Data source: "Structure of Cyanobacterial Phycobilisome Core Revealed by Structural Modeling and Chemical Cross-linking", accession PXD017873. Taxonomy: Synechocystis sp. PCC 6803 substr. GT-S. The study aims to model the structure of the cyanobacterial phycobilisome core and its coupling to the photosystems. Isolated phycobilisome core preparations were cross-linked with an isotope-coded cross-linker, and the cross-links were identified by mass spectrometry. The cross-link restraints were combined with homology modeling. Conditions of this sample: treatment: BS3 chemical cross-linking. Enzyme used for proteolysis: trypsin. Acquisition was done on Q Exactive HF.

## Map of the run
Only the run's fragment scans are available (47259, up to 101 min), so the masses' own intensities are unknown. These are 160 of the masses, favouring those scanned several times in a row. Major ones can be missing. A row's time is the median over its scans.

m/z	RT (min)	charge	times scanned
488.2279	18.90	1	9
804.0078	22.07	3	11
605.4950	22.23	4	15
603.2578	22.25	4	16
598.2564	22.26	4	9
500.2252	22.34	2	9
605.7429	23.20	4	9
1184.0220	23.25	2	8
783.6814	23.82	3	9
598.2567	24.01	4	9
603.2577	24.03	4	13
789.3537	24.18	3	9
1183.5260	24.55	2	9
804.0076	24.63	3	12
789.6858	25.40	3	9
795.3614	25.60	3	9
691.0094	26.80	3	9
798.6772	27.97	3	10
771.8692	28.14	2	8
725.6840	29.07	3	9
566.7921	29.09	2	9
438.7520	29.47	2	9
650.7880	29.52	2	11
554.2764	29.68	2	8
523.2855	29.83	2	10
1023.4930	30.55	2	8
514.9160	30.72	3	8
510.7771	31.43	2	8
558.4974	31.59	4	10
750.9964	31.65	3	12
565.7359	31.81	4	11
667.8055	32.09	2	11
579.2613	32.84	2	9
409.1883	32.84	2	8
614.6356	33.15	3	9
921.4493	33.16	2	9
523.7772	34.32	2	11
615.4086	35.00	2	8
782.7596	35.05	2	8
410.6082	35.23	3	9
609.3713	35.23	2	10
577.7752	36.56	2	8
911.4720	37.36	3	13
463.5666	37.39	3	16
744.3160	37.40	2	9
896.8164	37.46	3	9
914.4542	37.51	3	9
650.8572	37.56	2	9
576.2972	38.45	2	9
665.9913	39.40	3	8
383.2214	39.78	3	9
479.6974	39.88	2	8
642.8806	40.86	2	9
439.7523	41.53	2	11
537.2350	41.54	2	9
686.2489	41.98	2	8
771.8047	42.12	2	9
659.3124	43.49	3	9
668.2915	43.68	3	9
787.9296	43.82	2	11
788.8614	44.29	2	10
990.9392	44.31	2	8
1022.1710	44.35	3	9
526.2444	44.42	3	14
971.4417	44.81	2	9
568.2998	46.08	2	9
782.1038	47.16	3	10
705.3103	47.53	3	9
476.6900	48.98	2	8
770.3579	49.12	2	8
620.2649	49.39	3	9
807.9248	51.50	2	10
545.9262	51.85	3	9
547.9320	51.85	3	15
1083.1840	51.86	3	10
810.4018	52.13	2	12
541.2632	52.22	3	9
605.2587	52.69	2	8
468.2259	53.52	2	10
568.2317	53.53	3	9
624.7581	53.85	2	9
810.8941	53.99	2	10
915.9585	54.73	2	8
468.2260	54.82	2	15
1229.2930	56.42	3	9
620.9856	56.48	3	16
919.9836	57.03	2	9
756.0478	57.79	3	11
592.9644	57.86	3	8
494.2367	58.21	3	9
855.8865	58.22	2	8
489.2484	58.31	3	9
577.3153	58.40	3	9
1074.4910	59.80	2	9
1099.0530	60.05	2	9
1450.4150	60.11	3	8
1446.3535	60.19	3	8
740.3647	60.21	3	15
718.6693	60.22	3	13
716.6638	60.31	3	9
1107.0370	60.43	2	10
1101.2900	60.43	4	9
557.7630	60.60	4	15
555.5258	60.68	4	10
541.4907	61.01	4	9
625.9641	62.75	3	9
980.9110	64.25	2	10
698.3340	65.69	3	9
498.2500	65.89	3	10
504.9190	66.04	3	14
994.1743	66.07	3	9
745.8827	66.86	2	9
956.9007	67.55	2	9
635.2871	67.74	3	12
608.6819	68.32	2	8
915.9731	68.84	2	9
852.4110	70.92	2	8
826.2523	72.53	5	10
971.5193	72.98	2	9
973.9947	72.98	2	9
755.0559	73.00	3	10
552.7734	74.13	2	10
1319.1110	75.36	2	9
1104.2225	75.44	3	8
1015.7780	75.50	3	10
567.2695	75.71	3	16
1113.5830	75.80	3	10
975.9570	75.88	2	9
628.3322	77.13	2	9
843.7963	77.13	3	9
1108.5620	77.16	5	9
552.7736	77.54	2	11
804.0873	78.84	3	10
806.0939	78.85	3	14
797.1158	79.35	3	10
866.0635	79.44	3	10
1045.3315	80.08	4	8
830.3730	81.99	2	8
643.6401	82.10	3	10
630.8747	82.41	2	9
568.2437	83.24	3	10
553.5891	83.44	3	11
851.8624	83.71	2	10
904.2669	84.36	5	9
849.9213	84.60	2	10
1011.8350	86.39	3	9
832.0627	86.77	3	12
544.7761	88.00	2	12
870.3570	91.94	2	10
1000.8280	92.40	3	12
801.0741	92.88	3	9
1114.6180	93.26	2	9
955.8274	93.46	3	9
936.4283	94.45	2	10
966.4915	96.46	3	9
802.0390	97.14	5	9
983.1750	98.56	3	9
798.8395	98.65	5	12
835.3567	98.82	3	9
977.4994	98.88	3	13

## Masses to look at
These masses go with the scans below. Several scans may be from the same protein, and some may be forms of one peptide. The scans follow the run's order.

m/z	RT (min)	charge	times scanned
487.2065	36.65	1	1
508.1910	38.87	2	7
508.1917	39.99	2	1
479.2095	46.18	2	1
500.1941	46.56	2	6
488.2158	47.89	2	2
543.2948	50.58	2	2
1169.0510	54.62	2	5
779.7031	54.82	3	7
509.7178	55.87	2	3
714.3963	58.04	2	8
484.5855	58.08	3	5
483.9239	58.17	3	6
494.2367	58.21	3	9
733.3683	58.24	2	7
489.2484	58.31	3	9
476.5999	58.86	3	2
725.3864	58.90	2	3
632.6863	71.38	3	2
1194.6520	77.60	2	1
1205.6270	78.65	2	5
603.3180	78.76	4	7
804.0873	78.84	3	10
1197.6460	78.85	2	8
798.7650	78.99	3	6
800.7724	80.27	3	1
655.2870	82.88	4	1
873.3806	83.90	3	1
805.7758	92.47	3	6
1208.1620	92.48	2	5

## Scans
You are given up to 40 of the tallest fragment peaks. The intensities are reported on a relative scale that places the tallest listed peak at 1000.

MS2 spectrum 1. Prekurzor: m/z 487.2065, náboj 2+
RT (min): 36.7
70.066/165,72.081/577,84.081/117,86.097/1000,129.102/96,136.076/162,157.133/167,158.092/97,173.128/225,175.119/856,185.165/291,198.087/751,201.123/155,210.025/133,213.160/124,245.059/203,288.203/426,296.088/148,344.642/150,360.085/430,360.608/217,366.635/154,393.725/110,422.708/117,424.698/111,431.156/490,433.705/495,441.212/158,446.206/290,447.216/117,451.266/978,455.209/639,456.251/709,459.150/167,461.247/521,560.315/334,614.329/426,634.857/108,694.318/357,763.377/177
Call: D[-18.0106]M[+15.9949]DYYLR, 70%; or DM[+15.9949]D[-18.0106]YYLR, 20%
These differ only in where the modification sits.
Protein: Allophycocyanin alpha chain (apcA, Q01951) (or a close relative)
Peak annotations (first sequence):
  86.097 immonium L/I
  136.076 immonium Y
  158.092 y1-NH3
  175.119 y1
  245.059 b2
  288.203 y2
  296.088 b3-CH4SO
  360.085 b3
  451.266 y3
  455.209 parent-CH4SO++
  459.150 b4-CH4SO
  614.329 y4

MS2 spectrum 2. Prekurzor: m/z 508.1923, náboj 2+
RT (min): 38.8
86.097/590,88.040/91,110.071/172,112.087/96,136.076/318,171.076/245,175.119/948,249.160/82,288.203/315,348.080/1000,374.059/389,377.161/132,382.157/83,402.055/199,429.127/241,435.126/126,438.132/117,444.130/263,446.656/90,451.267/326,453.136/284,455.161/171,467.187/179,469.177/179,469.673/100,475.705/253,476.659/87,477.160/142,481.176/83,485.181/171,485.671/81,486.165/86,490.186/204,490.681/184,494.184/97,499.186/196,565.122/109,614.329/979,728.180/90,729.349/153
Call: DM[+15.9949]DYYLR and an aluminium ion in place of three protons (+23.958 Da), position not fixed by the fragments, 90%
Protein: Allophycocyanin alpha chain (apcA, Q01951) (or a close relative)
Peak annotations:
  86.097 immonium L/I
  88.040 immonium D
  112.087 immonium R-NH3
  136.076 immonium Y
  175.119 y1
  288.203 y2
  374.059 a3
  402.055 b3
  451.267 y3
  499.186 parent-H2O++
  565.122 b4
  614.329 y4
  728.180 b5
  729.349 y5

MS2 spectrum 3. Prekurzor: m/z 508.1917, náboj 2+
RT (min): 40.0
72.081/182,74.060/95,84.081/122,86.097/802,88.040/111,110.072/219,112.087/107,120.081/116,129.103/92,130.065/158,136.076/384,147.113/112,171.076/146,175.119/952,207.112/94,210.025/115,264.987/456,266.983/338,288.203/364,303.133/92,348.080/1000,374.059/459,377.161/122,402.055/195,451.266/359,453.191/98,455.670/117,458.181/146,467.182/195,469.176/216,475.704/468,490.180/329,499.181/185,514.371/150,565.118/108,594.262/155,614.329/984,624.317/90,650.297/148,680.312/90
The same precursor as scan 2. Recurring here: that scan's b3, b4, y1, y2, y3 and y4.
Call: DM[+15.9949]DYYLR plus an aluminium ion in place of three protons (+23.958 Da), site not determined, 90%
Protein: Allophycocyanin alpha chain (apcA, Q01951) (or a close relative)
Peak annotations:
  86.097 immonium L/I
  88.040 immonium D
  112.087 immonium R-NH3
  136.076 immonium Y
  175.119 y1
  288.203 y2
  374.059 a3
  402.055 b3
  451.266 y3
  565.118 b4
  614.329 y4

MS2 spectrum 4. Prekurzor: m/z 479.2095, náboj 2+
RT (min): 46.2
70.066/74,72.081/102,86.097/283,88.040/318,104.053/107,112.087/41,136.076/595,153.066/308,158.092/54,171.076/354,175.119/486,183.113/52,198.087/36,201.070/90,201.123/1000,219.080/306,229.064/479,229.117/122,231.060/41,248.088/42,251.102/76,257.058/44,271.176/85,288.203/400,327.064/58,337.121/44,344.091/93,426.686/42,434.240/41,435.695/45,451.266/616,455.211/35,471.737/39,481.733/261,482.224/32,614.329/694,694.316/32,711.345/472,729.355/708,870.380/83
Compared with scan 3, this peptide measures about 57.96 Da lighter. Recurring here: scan 3's y1, y2, y3 and y4. Shifted by that mass: scan 3's b3 to 344.091.
Call: D[-18.0106]MDYYLR, 75%; or DMD[-18.0106]YYLR, 15%
These differ only in where the modification sits.
Protein: Allophycocyanin alpha chain (apcA, Q01951) (or a close relative)
Peak annotations (first sequence):
  86.097 immonium L/I
  88.040 immonium D
  104.053 immonium M
  112.087 immonium R-NH3
  136.076 immonium Y
  158.092 y1-NH3
  175.119 y1
  201.070 a2
  229.064 b2
  271.176 y2-NH3
  288.203 y2
  344.091 b3
  434.240 y3-NH3
  451.266 y3
  614.329 y4
  711.345 y5-H2O
  729.355 y5

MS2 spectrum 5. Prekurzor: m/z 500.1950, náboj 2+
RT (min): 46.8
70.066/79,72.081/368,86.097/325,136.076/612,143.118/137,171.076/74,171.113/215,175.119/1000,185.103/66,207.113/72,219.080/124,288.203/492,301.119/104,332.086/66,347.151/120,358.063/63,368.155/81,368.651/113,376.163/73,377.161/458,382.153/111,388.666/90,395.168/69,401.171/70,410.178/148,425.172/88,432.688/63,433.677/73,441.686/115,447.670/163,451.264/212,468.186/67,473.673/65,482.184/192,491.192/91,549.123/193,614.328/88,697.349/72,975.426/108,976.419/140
Compared with scan 3, this peptide measures about 15.99 Da lighter. The peaks in common include that scan's y1, y2, y3 and y4. Shifted by that mass: that scan's b4 to 549.123.
Call: DMDYYLR plus an aluminium ion in place of three protons (+23.958 Da), site not determined, 90%
Protein: Allophycocyanin alpha chain (apcA, Q01951) (or a close relative)
Peak annotations:
  86.097 immonium L/I
  136.076 immonium Y
  175.119 y1
  219.080 a2
  288.203 y2
  358.063 a3
  368.155 y5-H2O++
  368.651 y5-NH3++
  377.161 y5++
  433.677 y6-H2O++
  451.264 y3
  491.192 parent-H2O++
  549.123 b4
  614.328 y4

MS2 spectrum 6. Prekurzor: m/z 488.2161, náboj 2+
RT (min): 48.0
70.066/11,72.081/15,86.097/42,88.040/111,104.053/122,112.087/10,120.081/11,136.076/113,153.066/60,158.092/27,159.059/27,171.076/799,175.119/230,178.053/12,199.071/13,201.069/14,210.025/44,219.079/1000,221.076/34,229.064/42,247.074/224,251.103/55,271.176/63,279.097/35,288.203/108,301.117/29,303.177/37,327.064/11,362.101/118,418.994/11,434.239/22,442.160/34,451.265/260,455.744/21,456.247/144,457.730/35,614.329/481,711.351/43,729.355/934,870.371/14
Compared with scan 5, the neutral mass is about 23.96 Da lighter. Recurring here: scan 5's y1, y2, y3 and y4.
Call: DMDYYLR, 99%
Protein: Allophycocyanin alpha chain (apcA, Q01951) (or a close relative)
Peak annotations:
  86.097 immonium L/I
  88.040 a1
  104.053 immonium M
  112.087 immonium R-NH3
  136.076 immonium Y
  158.092 y1-NH3
  175.119 y1
  219.079 a2
  229.064 b2-H2O
  247.074 b2
  251.103 int(DY-CO)
  271.176 y2-NH3
  279.097 int(DY)
  288.203 y2
  362.101 b3
  434.239 y3-NH3
  442.160 int(DYY)
  451.265 y3
  614.329 y4
  711.351 y5-H2O
  729.355 y5

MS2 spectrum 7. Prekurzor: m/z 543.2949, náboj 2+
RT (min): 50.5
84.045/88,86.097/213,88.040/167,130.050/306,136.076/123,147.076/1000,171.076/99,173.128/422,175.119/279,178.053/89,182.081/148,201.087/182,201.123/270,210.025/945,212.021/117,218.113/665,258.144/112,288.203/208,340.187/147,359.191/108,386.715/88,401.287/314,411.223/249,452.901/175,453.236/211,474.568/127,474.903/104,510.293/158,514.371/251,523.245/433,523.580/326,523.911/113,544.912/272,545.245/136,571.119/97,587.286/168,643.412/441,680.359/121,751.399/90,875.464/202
Call: SLGTPIEAVAQ, 99%
Protein: Allophycocyanin alpha chain (apcA, Q01951)
Peak annotations:
  84.045 immonium E-H2O
  86.097 immonium L/I
  130.050 y1-NH3
  147.076 y1
  173.128 a2
  201.087 y2-NH3
  201.123 b2
  218.113 y2
  258.144 b3
  340.187 int(PIE)
  359.191 b4
  411.223 int(PIEA)
  510.293 int(PIEAV)
  680.359 b7-H2O
  751.399 b8-H2O

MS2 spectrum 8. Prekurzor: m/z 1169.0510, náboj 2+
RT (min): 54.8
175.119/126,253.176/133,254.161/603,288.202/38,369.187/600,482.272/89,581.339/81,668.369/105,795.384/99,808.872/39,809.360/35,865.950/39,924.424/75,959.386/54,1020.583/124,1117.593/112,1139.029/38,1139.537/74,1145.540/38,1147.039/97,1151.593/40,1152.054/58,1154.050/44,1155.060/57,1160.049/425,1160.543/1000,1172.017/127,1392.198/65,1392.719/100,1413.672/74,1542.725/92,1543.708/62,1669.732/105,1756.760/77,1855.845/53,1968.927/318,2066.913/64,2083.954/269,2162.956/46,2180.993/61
Call: RPDIVSPGGNAYGEEMTATCLR, 90%
Protein: Allophycocyanin alpha chain (apcA, Q01951)
Peak annotations:
  175.119 y1
  254.161 b2
  288.202 y2
  369.187 b3
  482.272 b4
  581.339 b5
  668.369 b6
  795.384 y7
  924.424 y8
  1160.049 parent-H2O++
  1160.543 parent-NH3++
  1413.672 b14
  1542.725 b15
  1669.732 y16
  1756.760 y17
  1855.845 y18
  1968.927 y19
  2066.913 y20-NH3
  2083.954 y20
  2180.993 y21

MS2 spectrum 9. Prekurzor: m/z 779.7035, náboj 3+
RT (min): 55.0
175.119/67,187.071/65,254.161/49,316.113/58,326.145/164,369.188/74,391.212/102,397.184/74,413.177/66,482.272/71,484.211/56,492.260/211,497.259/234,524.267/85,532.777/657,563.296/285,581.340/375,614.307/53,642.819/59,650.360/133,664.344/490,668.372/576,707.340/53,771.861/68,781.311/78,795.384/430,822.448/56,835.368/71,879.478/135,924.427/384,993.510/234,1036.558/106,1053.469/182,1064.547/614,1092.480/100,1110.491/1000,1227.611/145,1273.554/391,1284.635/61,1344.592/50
The same neutral mass as scan 8, in a different charge state and at about the same time. Shared peaks include scan 8's b2, b3, b4, b5, b6, y1, y7 and y8.
Call: RPDIVSPGGNAYGEEMTATCLR, 99%
Protein: Allophycocyanin alpha chain (apcA, Q01951)
Peak annotations:
  175.119 y1
  187.071 int(GE)
  254.161 b2
  316.113 int(GEE)
  326.145 int(PGGN)
  369.188 b3
  391.212 y3
  397.184 int(PGGNA)
  482.272 b4
  492.260 y4
  497.259 b10++
  524.267 b11-NH3++
  532.777 b11++
  563.296 y5
  581.340 b5
  614.307 b12++
  642.819 b13++
  650.360 b6-H2O
  664.344 y6
  668.372 b6
  707.340 b14++
  771.861 b15++
  795.384 y7
  822.448 b8
  835.368 y16++
  924.427 y8
  993.510 b10
  1036.558 a11
  1053.469 y9
  1064.547 b11
  1092.480 y10-H2O
  1110.491 y10
  1227.611 b12
  1273.554 y11
  1284.635 b13
  1344.592 y12

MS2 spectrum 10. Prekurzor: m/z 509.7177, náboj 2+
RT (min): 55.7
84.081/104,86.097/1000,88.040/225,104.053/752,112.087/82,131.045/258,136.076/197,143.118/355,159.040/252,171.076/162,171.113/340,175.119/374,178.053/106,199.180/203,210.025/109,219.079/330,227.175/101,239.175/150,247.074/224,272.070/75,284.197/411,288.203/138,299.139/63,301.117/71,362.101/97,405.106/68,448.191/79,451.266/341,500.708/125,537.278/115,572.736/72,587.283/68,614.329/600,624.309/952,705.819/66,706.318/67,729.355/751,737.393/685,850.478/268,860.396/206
Compared with scan 6, this peptide measures about 43.00 Da heavier. Shared peaks include scan 6's y1, y2, y3, y4 and y5. Moved by the same mass: scan 6's b3 to 405.106.
Call: [+43.0058]-DMDYYLR, 90%
Protein: Allophycocyanin alpha chain (apcA, Q01951) (or a close relative)
Peak annotations:
  86.097 immonium L/I
  88.040 immonium D
  104.053 immonium M
  112.087 immonium R-NH3
  131.045 a1
  136.076 immonium Y
  159.040 b1
  175.119 y1
  219.079 int(MD-CO)
  247.074 int(MD)
  272.070 b2-H2O
  288.203 y2
  405.106 b3
  451.266 y3
  500.708 parent-H2O++
  614.329 y4
  729.355 y5
  860.396 y6

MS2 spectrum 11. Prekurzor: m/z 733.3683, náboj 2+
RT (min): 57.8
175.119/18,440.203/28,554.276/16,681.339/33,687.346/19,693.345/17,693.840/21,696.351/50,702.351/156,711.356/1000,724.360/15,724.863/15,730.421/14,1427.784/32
Call: SLGTPIEAVAQSVR and a calcium ion in place of two protons (+37.947 Da), position not fixed by the fragments, 40%
Protein: Allophycocyanin alpha chain (apcA, Q01951), if the peptide is right
Peak annotations:
  175.119 y1
  440.203 y8-H2O++
  554.276 y10++
  681.339 y13-NH3++
  724.360 parent-H2O++
  724.863 parent-NH3++
  730.421 y7

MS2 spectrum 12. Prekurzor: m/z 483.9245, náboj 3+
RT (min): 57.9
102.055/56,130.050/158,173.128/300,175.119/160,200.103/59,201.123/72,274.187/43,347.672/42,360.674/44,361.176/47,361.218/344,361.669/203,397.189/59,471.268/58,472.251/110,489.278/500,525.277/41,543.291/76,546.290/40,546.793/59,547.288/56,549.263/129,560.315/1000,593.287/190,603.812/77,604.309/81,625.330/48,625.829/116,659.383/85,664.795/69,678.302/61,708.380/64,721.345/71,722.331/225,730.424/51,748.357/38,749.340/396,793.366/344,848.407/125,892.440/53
Call: SLGTPIEAVAQSVR plus a sodium ion in place of a proton (+21.982 Da), site not determined, 90%
Protein: Allophycocyanin alpha chain (apcA, Q01951)
Peak annotations:
  173.128 a2
  175.119 y1
  200.103 int(AQ)
  201.123 b2
  274.187 y2
  361.218 y3
  471.268 y4-H2O
  472.251 y4-NH3
  489.278 y4
  543.291 y5-NH3
  546.290 y10++
  560.315 y5
  625.330 y12++
  659.383 y6
  730.424 y7

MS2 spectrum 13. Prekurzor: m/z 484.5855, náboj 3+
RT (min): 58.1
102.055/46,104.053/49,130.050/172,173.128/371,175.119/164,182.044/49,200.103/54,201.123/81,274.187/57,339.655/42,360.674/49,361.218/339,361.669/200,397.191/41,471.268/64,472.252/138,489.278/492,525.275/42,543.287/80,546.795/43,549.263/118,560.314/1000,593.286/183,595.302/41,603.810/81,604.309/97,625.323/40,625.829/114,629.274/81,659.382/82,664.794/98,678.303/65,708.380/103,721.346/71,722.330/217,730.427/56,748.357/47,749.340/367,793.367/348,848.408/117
Against scan 12, this peptide measures about 1.98 Da heavier. Recurring here: scan 12's b2, y1, y2, y3, y4, y5, y6 and y7.
Call: SLGTPIEAVAQSVR plus an aluminium ion in place of three protons (+23.958 Da), site not determined, 90%
Protein: Allophycocyanin alpha chain (apcA, Q01951)
Peak annotations:
  173.128 a2
  175.119 y1
  200.103 int(AQ)
  201.123 b2
  274.187 y2
  361.218 y3
  471.268 y4-H2O
  472.252 y4-NH3
  489.278 y4
  543.287 y5-NH3
  560.314 y5
  659.382 y6
  722.330 b7
  730.427 y7
  793.367 b8

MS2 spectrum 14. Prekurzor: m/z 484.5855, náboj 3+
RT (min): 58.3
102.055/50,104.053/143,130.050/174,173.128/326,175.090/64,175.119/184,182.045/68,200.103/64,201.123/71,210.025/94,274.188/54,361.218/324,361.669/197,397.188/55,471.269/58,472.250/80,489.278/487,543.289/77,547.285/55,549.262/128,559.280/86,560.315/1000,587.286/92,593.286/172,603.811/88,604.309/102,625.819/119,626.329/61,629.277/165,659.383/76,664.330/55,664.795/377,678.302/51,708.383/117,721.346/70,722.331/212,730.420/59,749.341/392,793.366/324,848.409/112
Same precursor as scan 13 and at about the same time. Shared peaks include that scan's b8, y1, y2, y3, y4, y5, y6 and y7.
Call: SLGTPIEAVAQSVR plus an aluminium ion in place of three protons (+23.958 Da), site not determined, 90%
Protein: Allophycocyanin alpha chain (apcA, Q01951)
Peak annotations:
  173.128 a2
  175.119 y1
  200.103 int(AQ)
  201.123 b2
  274.188 y2
  361.218 y3
  471.269 y4-H2O
  472.250 y4-NH3
  489.278 y4
  543.289 y5-NH3
  547.285 y10++
  560.315 y5
  659.383 y6
  722.331 b7
  730.420 y7
  793.366 b8

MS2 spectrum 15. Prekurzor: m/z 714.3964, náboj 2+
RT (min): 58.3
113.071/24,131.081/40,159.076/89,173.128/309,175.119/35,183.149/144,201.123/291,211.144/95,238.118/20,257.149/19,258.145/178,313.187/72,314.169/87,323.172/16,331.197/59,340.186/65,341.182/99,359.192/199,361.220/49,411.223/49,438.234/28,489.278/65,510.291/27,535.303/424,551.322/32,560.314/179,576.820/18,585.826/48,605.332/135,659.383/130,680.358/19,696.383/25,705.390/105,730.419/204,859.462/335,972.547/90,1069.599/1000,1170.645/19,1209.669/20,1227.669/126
Relative to scan 12, this peptide measures about 21.97 Da lighter. The peaks in common include that scan's b2, y1, y3, y4, y5, y6 and y7. Shifted by that mass, divided by the ion's charge: that scan's y10++ to 535.303.
Call: SLGTPIEAVAQSVR, 99%
Protein: Allophycocyanin alpha chain (apcA, Q01951)
Peak annotations:
  131.081 int(GT-CO)
  159.076 int(GT)
  173.128 a2
  175.119 y1
  183.149 int(PI-CO)
  201.123 b2
  211.144 int(PI)
  258.145 b3
  314.169 int(IEA)
  331.197 a4
  340.186 int(PIE)
  341.182 b4-H2O
  359.192 b4
  361.220 y3
  411.223 int(PIEA)
  438.234 b5-H2O
  489.278 y4
  510.291 int(PIEAV)
  535.303 y10++
  551.322 b6-H2O
  560.314 y5
  576.820 y11-H2O++
  585.826 y11++
  605.332 y12-H2O++
  659.383 y6
  680.358 b7-H2O
  705.390 parent-H2O++
  730.419 y7
  859.462 y8
  972.547 y9
  1069.599 y10
  1170.645 y11
  1227.669 y12

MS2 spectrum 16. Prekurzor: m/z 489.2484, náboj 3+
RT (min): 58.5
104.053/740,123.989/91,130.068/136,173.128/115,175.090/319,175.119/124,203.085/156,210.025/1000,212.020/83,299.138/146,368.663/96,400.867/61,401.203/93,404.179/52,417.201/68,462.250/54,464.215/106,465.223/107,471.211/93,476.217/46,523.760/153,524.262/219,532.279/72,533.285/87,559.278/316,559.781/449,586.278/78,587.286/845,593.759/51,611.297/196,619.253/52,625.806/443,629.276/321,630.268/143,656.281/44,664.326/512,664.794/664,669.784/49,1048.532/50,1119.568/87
Call: SLGTPIEAVAQSVR, carrying a calcium ion in place of two protons (+37.947 Da) at an undetermined site, 30%
Protein: Allophycocyanin alpha chain (apcA, Q01951), if the peptide is right
Peak annotations:
  173.128 a2
  175.119 y1

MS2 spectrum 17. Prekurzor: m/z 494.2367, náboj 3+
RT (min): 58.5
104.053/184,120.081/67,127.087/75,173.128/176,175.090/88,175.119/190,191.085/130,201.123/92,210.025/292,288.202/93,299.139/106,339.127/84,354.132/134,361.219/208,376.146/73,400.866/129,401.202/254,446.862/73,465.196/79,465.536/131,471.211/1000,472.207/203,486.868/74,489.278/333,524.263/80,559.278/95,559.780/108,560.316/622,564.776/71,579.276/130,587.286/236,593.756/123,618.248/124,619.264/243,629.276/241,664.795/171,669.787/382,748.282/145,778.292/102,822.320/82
Call: SLGTPIEAVAQSVR plus an iron(III) ion in place of three protons (+52.911 Da), site not determined, 40%
Protein: Allophycocyanin alpha chain (apcA, Q01951), if the peptide is right
Peak annotations:
  173.128 a2
  175.119 y1
  201.123 b2
  361.219 y3
  489.278 y4
  560.316 y5
  822.320 b8

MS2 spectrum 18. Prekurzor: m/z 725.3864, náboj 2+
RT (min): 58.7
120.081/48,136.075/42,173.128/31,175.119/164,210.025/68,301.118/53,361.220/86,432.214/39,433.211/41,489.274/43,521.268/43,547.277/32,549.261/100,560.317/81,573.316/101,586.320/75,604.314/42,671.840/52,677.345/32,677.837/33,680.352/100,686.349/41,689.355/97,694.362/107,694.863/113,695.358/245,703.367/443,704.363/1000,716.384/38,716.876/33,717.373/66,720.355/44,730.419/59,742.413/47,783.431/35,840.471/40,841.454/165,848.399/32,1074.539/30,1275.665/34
Call: SLGTPIEAVAQSVR + a sodium ion in place of a proton (+21.982 Da) (site open), 40%
Protein: Allophycocyanin alpha chain (apcA, Q01951), if the peptide is right
Peak annotations:
  173.128 a2
  175.119 y1
  361.220 y3
  432.214 y8-H2O++
  489.274 y4
  560.317 y5
  716.384 parent-H2O++
  716.876 parent-NH3++
  720.355 b7
  730.419 y7
  1074.539 y10-NH3
  1275.665 b13

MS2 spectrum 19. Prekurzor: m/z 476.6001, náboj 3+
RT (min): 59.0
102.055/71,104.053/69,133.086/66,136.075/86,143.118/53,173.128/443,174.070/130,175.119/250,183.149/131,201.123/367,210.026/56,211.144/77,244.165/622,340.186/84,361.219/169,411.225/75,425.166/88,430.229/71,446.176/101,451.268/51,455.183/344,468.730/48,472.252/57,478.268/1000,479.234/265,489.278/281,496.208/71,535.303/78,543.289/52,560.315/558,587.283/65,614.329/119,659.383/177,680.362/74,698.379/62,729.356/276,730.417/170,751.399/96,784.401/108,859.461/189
The same neutral mass as scan 15, at another charge. The peaks in common include that scan's y1, y3, y4, y5, y6, y7, y8 and y10++.
Call: SLGTPIEAVAQSVR, 99%
Protein: Allophycocyanin alpha chain (apcA, Q01951)
Peak annotations:
  102.055 immonium E
  173.128 a2
  175.119 y1
  183.149 int(PI-CO)
  201.123 b2
  211.144 int(PI)
  340.186 int(PIE)
  361.219 y3
  411.225 int(PIEA)
  472.252 y4-NH3
  478.268 y9-NH3++
  489.278 y4
  535.303 y10++
  543.289 y5-NH3
  560.315 y5
  659.383 y6
  680.362 b7-H2O
  730.417 y7
  751.399 b8-H2O
  859.461 y8

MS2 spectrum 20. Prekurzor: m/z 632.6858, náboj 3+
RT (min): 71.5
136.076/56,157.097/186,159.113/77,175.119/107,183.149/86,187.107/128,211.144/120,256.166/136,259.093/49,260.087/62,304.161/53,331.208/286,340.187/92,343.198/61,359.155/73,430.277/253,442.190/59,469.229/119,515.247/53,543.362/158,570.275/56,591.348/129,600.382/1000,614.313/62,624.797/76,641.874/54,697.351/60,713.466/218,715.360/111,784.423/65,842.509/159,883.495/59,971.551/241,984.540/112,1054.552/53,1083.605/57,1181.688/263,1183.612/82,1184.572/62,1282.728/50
Call: GVVSGDVTPIEEIGLVGVR, 99%
Protein: Allophycocyanin alpha chain (apcA, Q01951)
Peak annotations:
  157.097 b2
  159.113 int(VS-CO)
  175.119 y1
  183.149 int(PI-CO)
  187.107 int(VS)
  211.144 int(PI)
  256.166 b3
  259.093 int(EE)
  260.087 int(SGD)
  331.208 y3
  340.187 int(PIE)
  343.198 b4
  359.155 int(VSGD)
  430.277 y4
  469.229 int(PIEE)
  515.247 b6
  543.362 y5
  591.348 y11++
  600.382 y6
  614.313 b7
  641.874 y12++
  697.351 b8-H2O
  713.466 y7
  715.360 b8
  842.509 y8
  971.551 y9
  1181.688 y11
  1282.728 y12

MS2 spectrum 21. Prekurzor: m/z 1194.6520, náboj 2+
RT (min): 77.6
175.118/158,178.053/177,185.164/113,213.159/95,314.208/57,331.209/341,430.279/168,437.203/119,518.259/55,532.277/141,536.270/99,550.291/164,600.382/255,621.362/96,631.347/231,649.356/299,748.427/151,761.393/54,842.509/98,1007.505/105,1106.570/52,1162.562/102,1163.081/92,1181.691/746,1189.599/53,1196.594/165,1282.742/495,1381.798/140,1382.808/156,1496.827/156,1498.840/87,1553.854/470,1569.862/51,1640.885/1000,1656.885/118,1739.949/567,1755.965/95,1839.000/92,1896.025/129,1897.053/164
Call: none found

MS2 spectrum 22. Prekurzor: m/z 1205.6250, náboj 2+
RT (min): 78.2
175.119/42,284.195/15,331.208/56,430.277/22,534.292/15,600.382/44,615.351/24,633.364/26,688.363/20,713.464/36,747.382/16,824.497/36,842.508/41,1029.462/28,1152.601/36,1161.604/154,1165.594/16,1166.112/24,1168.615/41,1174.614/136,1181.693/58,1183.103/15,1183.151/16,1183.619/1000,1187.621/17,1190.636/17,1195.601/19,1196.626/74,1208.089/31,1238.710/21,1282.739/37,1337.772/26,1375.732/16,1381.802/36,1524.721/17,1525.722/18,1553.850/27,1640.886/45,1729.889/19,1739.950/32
Call: no reliable match

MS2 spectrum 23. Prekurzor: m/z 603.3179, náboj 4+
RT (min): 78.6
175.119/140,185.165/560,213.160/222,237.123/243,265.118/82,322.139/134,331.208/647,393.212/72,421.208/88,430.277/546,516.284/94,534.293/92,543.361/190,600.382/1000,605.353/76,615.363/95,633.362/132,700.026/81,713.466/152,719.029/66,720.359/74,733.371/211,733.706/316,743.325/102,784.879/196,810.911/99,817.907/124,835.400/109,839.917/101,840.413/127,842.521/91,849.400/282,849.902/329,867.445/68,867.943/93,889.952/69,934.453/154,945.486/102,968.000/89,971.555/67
Relative to scan 20, the neutral mass is about 514.21 Da heavier. Shared peaks include scan 20's y1, y3, y4, y5, y6, y7 and y9.
Call: LVTYGVVSGDVTPIEEIGLVGVR with a calcium ion in place of two protons (+37.947 Da); the site is not settled, 90%
Protein: Allophycocyanin alpha chain (apcA, Q01951)
Peak annotations:
  175.119 y1
  185.165 a2
  213.160 b2
  237.123 int(TY-CO)
  265.118 int(TY)
  322.139 int(TYG)
  331.208 y3
  421.208 int(VTYG)
  430.277 y4
  516.284 b5-H2O
  534.293 b5
  543.361 y5
  600.382 y6
  633.362 b6
  713.466 y7
  839.917 y16++
  840.413 y16++ isotope
  971.555 y9

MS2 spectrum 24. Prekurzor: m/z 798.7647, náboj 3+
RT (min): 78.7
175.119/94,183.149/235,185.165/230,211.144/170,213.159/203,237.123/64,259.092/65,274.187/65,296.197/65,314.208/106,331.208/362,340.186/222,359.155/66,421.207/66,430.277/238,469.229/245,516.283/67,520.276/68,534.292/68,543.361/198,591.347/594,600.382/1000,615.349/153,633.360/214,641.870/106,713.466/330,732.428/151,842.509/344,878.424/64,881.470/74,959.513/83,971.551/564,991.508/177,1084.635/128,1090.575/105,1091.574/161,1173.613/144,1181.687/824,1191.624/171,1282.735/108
Compared with scan 23, this peptide measures about 15.97 Da lighter. Shared peaks include that scan's b6, y1, y3, y4, y5, y6, y7 and y9.
Call: LVTYGVVSGDVTPIEEIGLVGVR, carrying a sodium ion in place of a proton (+21.982 Da) at an undetermined site, 90%
Protein: Allophycocyanin alpha chain (apcA, Q01951)
Peak annotations:
  175.119 y1
  183.149 int(PI-CO)
  185.165 a2
  211.144 int(PI)
  213.159 b2
  259.092 int(EE)
  274.187 y2
  296.197 b3-H2O
  314.208 b3
  331.208 y3
  340.186 int(PIE)
  421.207 int(VTYG)
  430.277 y4
  469.229 int(PIEE)
  516.283 b5-H2O
  534.292 b5
  543.361 y5
  591.347 y11++
  600.382 y6
  615.349 b6-H2O
  633.360 b6
  641.870 y12++
  713.466 y7
  732.428 b7
  842.509 y8
  881.470 y17++
  959.513 y19++
  971.551 y9
  1084.635 y10
  1091.574 y21++
  1181.687 y11
  1282.735 y12

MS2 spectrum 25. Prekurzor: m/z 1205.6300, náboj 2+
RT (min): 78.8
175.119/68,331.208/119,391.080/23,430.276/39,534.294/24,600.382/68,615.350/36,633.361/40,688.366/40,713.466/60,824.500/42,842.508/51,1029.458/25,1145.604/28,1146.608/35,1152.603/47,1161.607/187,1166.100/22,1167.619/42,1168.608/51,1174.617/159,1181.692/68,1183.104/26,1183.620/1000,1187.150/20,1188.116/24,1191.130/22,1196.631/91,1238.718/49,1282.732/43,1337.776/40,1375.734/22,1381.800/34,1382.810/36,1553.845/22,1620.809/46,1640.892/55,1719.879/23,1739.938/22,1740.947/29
The same neutral mass and time as scan 23, whose b5, b6, y3, y4, y6 and y7 are here too. So this is probably the same peptide, though this scan can't settle it alone.
Call: no reliable match

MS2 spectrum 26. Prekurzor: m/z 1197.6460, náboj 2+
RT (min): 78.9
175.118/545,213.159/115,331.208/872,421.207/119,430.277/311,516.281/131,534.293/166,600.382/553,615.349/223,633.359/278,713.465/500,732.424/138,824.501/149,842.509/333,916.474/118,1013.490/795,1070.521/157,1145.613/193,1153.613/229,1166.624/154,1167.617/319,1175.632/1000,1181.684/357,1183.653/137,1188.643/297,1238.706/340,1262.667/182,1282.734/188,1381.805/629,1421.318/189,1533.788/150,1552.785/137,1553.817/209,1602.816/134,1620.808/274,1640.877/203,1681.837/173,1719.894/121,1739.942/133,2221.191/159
Same neutral mass as scan 24, at another charge and at about the same time. The peaks in common include that scan's y1, y3, y4, y6, y7, y8, y11 and y12.
Call: LVTYGVVSGDVTPIEEIGLVGVR + a sodium ion in place of a proton (+21.982 Da) (site open), 90%
Protein: Allophycocyanin alpha chain (apcA, Q01951)
Peak annotations:
  175.118 y1
  213.159 b2
  331.208 y3
  421.207 int(VTYG)
  430.277 y4
  516.281 b5-H2O
  534.293 b5
  600.382 y6
  615.349 b6-H2O
  633.359 b6
  713.465 y7
  732.424 b7
  824.501 y8-H2O
  842.509 y8
  1013.490 b10
  1181.684 y11
  1188.643 parent-H2O++
  1282.734 y12
  1381.805 y13
  1552.785 b15
  1681.837 b16

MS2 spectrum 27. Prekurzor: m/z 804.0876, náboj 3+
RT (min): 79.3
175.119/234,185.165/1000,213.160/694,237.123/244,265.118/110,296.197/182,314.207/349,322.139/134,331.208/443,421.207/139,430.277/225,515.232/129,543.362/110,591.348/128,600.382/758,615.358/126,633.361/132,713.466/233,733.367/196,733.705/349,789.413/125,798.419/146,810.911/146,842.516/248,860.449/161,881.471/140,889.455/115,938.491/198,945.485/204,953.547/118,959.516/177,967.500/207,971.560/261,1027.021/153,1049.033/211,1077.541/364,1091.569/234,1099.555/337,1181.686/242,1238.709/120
Same neutral mass as scan 23, in a different charge state. The peaks in common include that scan's b6, y1, y3, y4, y5, y6, y7 and y9.
Call: LVTYGVVSGDVTPIEEIGLVGVR and a calcium ion in place of two protons (+37.947 Da), position not fixed by the fragments, 90%
Protein: Allophycocyanin alpha chain (apcA, Q01951)
Peak annotations:
  175.119 y1
  185.165 a2
  213.160 b2
  237.123 int(TY-CO)
  265.118 int(TY)
  296.197 b3-H2O
  314.207 b3
  322.139 int(TYG)
  331.208 y3
  421.207 int(VTYG)
  430.277 y4
  543.362 y5
  591.348 y11++
  600.382 y6
  633.361 b6
  713.466 y7
  733.367 y21+++
  733.705 y21+++ isotope
  798.419 parent-NH3+++
  842.516 y8
  889.455 y17++
  953.547 y9-H2O
  967.500 y19++
  971.560 y9
  1049.033 y20++
  1099.555 y21++
  1181.686 y11

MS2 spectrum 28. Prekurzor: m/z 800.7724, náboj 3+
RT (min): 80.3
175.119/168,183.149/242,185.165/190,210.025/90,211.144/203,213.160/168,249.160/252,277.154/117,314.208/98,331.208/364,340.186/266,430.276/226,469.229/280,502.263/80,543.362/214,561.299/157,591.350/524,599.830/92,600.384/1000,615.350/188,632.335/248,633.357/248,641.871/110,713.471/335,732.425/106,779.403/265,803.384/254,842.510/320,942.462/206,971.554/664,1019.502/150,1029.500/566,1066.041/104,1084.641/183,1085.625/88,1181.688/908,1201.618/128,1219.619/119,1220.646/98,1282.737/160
Relative to scan 26, this peptide measures about 6.02 Da heavier. The peaks in common include scan 26's y1, y3, y4, y6, y7, y8, y11 and y12. Shifted by that mass: that scan's b10 to 1019.502.
Call: LVTYGVVS[+27.9949]GDVTPIEEIGLVGVR, 85%
Protein: Allophycocyanin alpha chain (apcA, Q01951)
Peak annotations:
  175.119 y1
  183.149 int(PI-CO)
  185.165 a2
  211.144 int(PI)
  213.160 b2
  314.208 b3
  331.208 y3
  340.186 int(PIE)
  430.276 y4
  469.229 int(PIEE)
  543.362 y5
  591.350 y11++
  600.384 y6
  615.350 b6-H2O
  633.357 b6
  641.871 y12++
  713.471 y7
  732.425 b7
  842.510 y8
  971.554 y9
  1019.502 b10
  1084.641 y10
  1181.688 y11
  1201.618 b12-H2O
  1219.619 b12
  1282.737 y12

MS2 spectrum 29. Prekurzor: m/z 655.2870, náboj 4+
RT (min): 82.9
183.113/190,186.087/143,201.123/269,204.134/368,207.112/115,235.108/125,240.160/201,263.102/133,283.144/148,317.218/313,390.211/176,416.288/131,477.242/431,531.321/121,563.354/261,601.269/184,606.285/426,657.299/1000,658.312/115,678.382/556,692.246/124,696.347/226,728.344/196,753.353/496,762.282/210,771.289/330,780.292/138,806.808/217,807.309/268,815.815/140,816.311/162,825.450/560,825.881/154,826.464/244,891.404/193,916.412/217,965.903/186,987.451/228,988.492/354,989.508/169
Call: EVASGLMSSDDAAEASAYFDFVIGK, carrying a calcium ion in place of two protons (+37.947 Da) at an undetermined site, 40%
Protein: Allophycocyanin alpha chain (apcA, Q01951), if the peptide is right
Peak annotations:
  201.123 a2
  204.134 y2
  317.218 y3
  416.288 y4
  563.354 y5
  678.382 y6
  825.450 y7
  965.903 y18++

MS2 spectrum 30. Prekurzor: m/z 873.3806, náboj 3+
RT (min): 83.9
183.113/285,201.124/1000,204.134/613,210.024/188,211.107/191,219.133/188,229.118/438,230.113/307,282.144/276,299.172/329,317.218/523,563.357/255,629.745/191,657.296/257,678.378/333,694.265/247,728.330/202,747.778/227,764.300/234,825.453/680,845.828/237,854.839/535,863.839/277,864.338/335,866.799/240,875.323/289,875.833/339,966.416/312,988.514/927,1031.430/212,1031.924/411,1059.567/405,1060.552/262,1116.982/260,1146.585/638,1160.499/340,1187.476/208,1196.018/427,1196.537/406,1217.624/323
Call: EVASGLMSSDDAAEASAYFDFVIGK with a calcium ion in place of two protons (+37.947 Da) (unlocalised), 40%
Protein: Allophycocyanin alpha chain (apcA, Q01951), if the peptide is right
Peak annotations:
  201.124 a2
  204.134 y2
  211.107 b2-H2O
  229.118 b2
  230.113 int(ASA)
  282.144 b3-H2O
  317.218 y3
  563.357 y5
  678.378 y6
  825.453 y7
  988.514 y8
  1031.430 y19++
  1031.924 y19++ isotope
  1059.567 y9
  1146.585 y10
  1217.624 y11

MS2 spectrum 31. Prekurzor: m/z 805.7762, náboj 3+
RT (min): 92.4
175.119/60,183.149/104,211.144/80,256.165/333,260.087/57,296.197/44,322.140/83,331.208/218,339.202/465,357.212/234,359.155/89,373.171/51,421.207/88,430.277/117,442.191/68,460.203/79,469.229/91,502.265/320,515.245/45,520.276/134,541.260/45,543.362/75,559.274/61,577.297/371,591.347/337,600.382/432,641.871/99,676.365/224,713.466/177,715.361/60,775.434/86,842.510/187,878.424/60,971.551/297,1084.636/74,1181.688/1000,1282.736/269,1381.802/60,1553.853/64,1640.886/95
Relative to scan 23, this peptide measures about 5.06 Da heavier. Shared peaks include scan 23's y1, y3, y4, y5, y6, y7 and y9.
Call: [+43.0058]-LVTYGVVSGDVTPIEEIGLVGVR, 90%
Protein: Allophycocyanin alpha chain (apcA, Q01951)
Peak annotations:
  175.119 y1
  183.149 int(PI-CO)
  211.144 int(PI)
  256.165 b2
  260.087 int(SGD)
  322.140 int(TYG)
  331.208 y3
  339.202 b3-H2O
  357.212 b3
  359.155 int(VSGD)
  373.171 int(GDVT)
  421.207 int(VTYG)
  430.277 y4
  469.229 int(PIEE)
  502.265 b4-H2O
  520.276 b4
  543.362 y5
  577.297 b5
  591.347 y11++
  600.382 y6
  641.871 y12++
  676.365 b6
  713.466 y7
  775.434 b7
  842.510 y8
  971.551 y9
  1084.636 y10
  1181.688 y11
  1282.736 y12
  1381.802 y13
  1553.853 y15
  1640.886 y16

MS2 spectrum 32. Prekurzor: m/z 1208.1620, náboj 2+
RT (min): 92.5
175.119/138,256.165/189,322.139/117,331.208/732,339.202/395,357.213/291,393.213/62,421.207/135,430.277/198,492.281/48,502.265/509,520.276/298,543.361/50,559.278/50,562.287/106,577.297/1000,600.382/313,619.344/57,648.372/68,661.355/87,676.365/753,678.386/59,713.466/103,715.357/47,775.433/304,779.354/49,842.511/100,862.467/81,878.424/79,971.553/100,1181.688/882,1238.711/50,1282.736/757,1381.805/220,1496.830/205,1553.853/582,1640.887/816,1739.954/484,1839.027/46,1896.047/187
Same neutral mass as scan 31, in a different charge state and at about the same time. The peaks in common include that scan's y7, y8, y9, y11, y12, y13, y15 and y16.
Call: [+43.0058]-LVTYGVVSGDVTPIEEIGLVGVR, 90%
Protein: Allophycocyanin alpha chain (apcA, Q01951)
Peak annotations:
  175.119 y1
  256.165 b2
  322.139 int(TYG)
  331.208 y3
  339.202 b3-H2O
  357.213 b3
  421.207 int(VTYG)
  430.277 y4
  492.281 a4
  502.265 b4-H2O
  520.276 b4
  543.361 y5
  577.297 b5
  600.382 y6
  648.372 a6
  676.365 b6
  713.466 y7
  775.433 b7
  842.511 y8
  862.467 b8
  971.553 y9
  1181.688 y11
  1282.736 y12
  1381.805 y13
  1496.830 y14
  1553.853 y15
  1640.887 y16
  1739.954 y17
  1839.027 y18
  1896.047 y19

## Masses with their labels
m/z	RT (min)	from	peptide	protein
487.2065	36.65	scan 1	D[-18.0106]M[+15.9949]DYYLR (site uncertain)	apcA (or a close relative)
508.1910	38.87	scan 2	DM[+15.9949]DYYLR with an aluminium ion in place of three protons (+23.958 Da); the site is not settled	apcA (or a close relative)
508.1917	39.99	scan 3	DM[+15.9949]DYYLR + an aluminium ion in place of three protons (+23.958 Da) (site open)	apcA (or a close relative)
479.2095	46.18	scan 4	D[-18.0106]MDYYLR (site uncertain)	apcA (or a close relative)
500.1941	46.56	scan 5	DMDYYLR, carrying an aluminium ion in place of three protons (+23.958 Da) at an undetermined site	apcA (or a close relative)
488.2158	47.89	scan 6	DMDYYLR	apcA (or a close relative)
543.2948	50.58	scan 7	SLGTPIEAVAQ	apcA
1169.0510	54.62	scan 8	RPDIVSPGGNAYGEEMTATCLR	apcA
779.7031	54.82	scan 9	RPDIVSPGGNAYGEEMTATCLR	apcA
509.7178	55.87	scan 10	[+43.0058]-DMDYYLR	apcA (or a close relative)
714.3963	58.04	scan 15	SLGTPIEAVAQSVR	apcA
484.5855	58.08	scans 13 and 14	SLGTPIEAVAQSVR and an aluminium ion in place of three protons (+23.958 Da), position not fixed by the fragments	apcA
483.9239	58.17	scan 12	SLGTPIEAVAQSVR with a sodium ion in place of a proton (+21.982 Da); the site is not settled	apcA
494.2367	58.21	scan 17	SLGTPIEAVAQSVR with an iron(III) ion in place of three protons (+52.911 Da) (unlocalised) (only a guess)	apcA, if the peptide is right
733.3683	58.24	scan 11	SLGTPIEAVAQSVR and a calcium ion in place of two protons (+37.947 Da), position not fixed by the fragments (only a guess)	apcA, if the peptide is right
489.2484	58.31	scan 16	SLGTPIEAVAQSVR, carrying a calcium ion in place of two protons (+37.947 Da) at an undetermined site (only a guess)	apcA, if the peptide is right
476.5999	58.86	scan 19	SLGTPIEAVAQSVR	apcA
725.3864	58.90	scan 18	SLGTPIEAVAQSVR with a sodium ion in place of a proton (+21.982 Da); the site is not settled (only a guess)	apcA, if the peptide is right
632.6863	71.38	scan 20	GVVSGDVTPIEEIGLVGVR	apcA
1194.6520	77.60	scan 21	unassigned	-
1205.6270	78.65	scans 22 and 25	unassigned	-
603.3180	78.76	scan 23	LVTYGVVSGDVTPIEEIGLVGVR + a calcium ion in place of two protons (+37.947 Da) (site open)	apcA
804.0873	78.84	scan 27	LVTYGVVSGDVTPIEEIGLVGVR + a calcium ion in place of two protons (+37.947 Da) (site open)	apcA
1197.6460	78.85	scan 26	LVTYGVVSGDVTPIEEIGLVGVR with a sodium ion in place of a proton (+21.982 Da) (unlocalised)	apcA
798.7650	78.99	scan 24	LVTYGVVSGDVTPIEEIGLVGVR with a sodium ion in place of a proton (+21.982 Da); the site is not settled	apcA
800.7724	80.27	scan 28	LVTYGVVS[+27.9949]GDVTPIEEIGLVGVR	apcA
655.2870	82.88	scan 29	EVASGLMSSDDAAEASAYFDFVIGK with a calcium ion in place of two protons (+37.947 Da) (unlocalised) (only a guess)	apcA, if the peptide is right
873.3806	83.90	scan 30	EVASGLMSSDDAAEASAYFDFVIGK, carrying a calcium ion in place of two protons (+37.947 Da) at an undetermined site (only a guess)	apcA, if the peptide is right
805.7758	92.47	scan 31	[+43.0058]-LVTYGVVSGDVTPIEEIGLVGVR	apcA
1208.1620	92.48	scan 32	[+43.0058]-LVTYGVVSGDVTPIEEIGLVGVR	apcA

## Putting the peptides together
- Scans 1, 2, 3, 4, 5, 6, 7, 8, 9, 10, 12, 13, 14, 15, 19, 20, 23, 24, 26, 27, 28, 31 and 32: 6 peptides of Allophycocyanin alpha chain (apcA, Q01951). These scans cover residues 62-113 and 118-131 of its 161 residues. 1 of the peptides could also come from a close relative. Scans 11, 16, 17, 18, 29 and 30 may belong here too.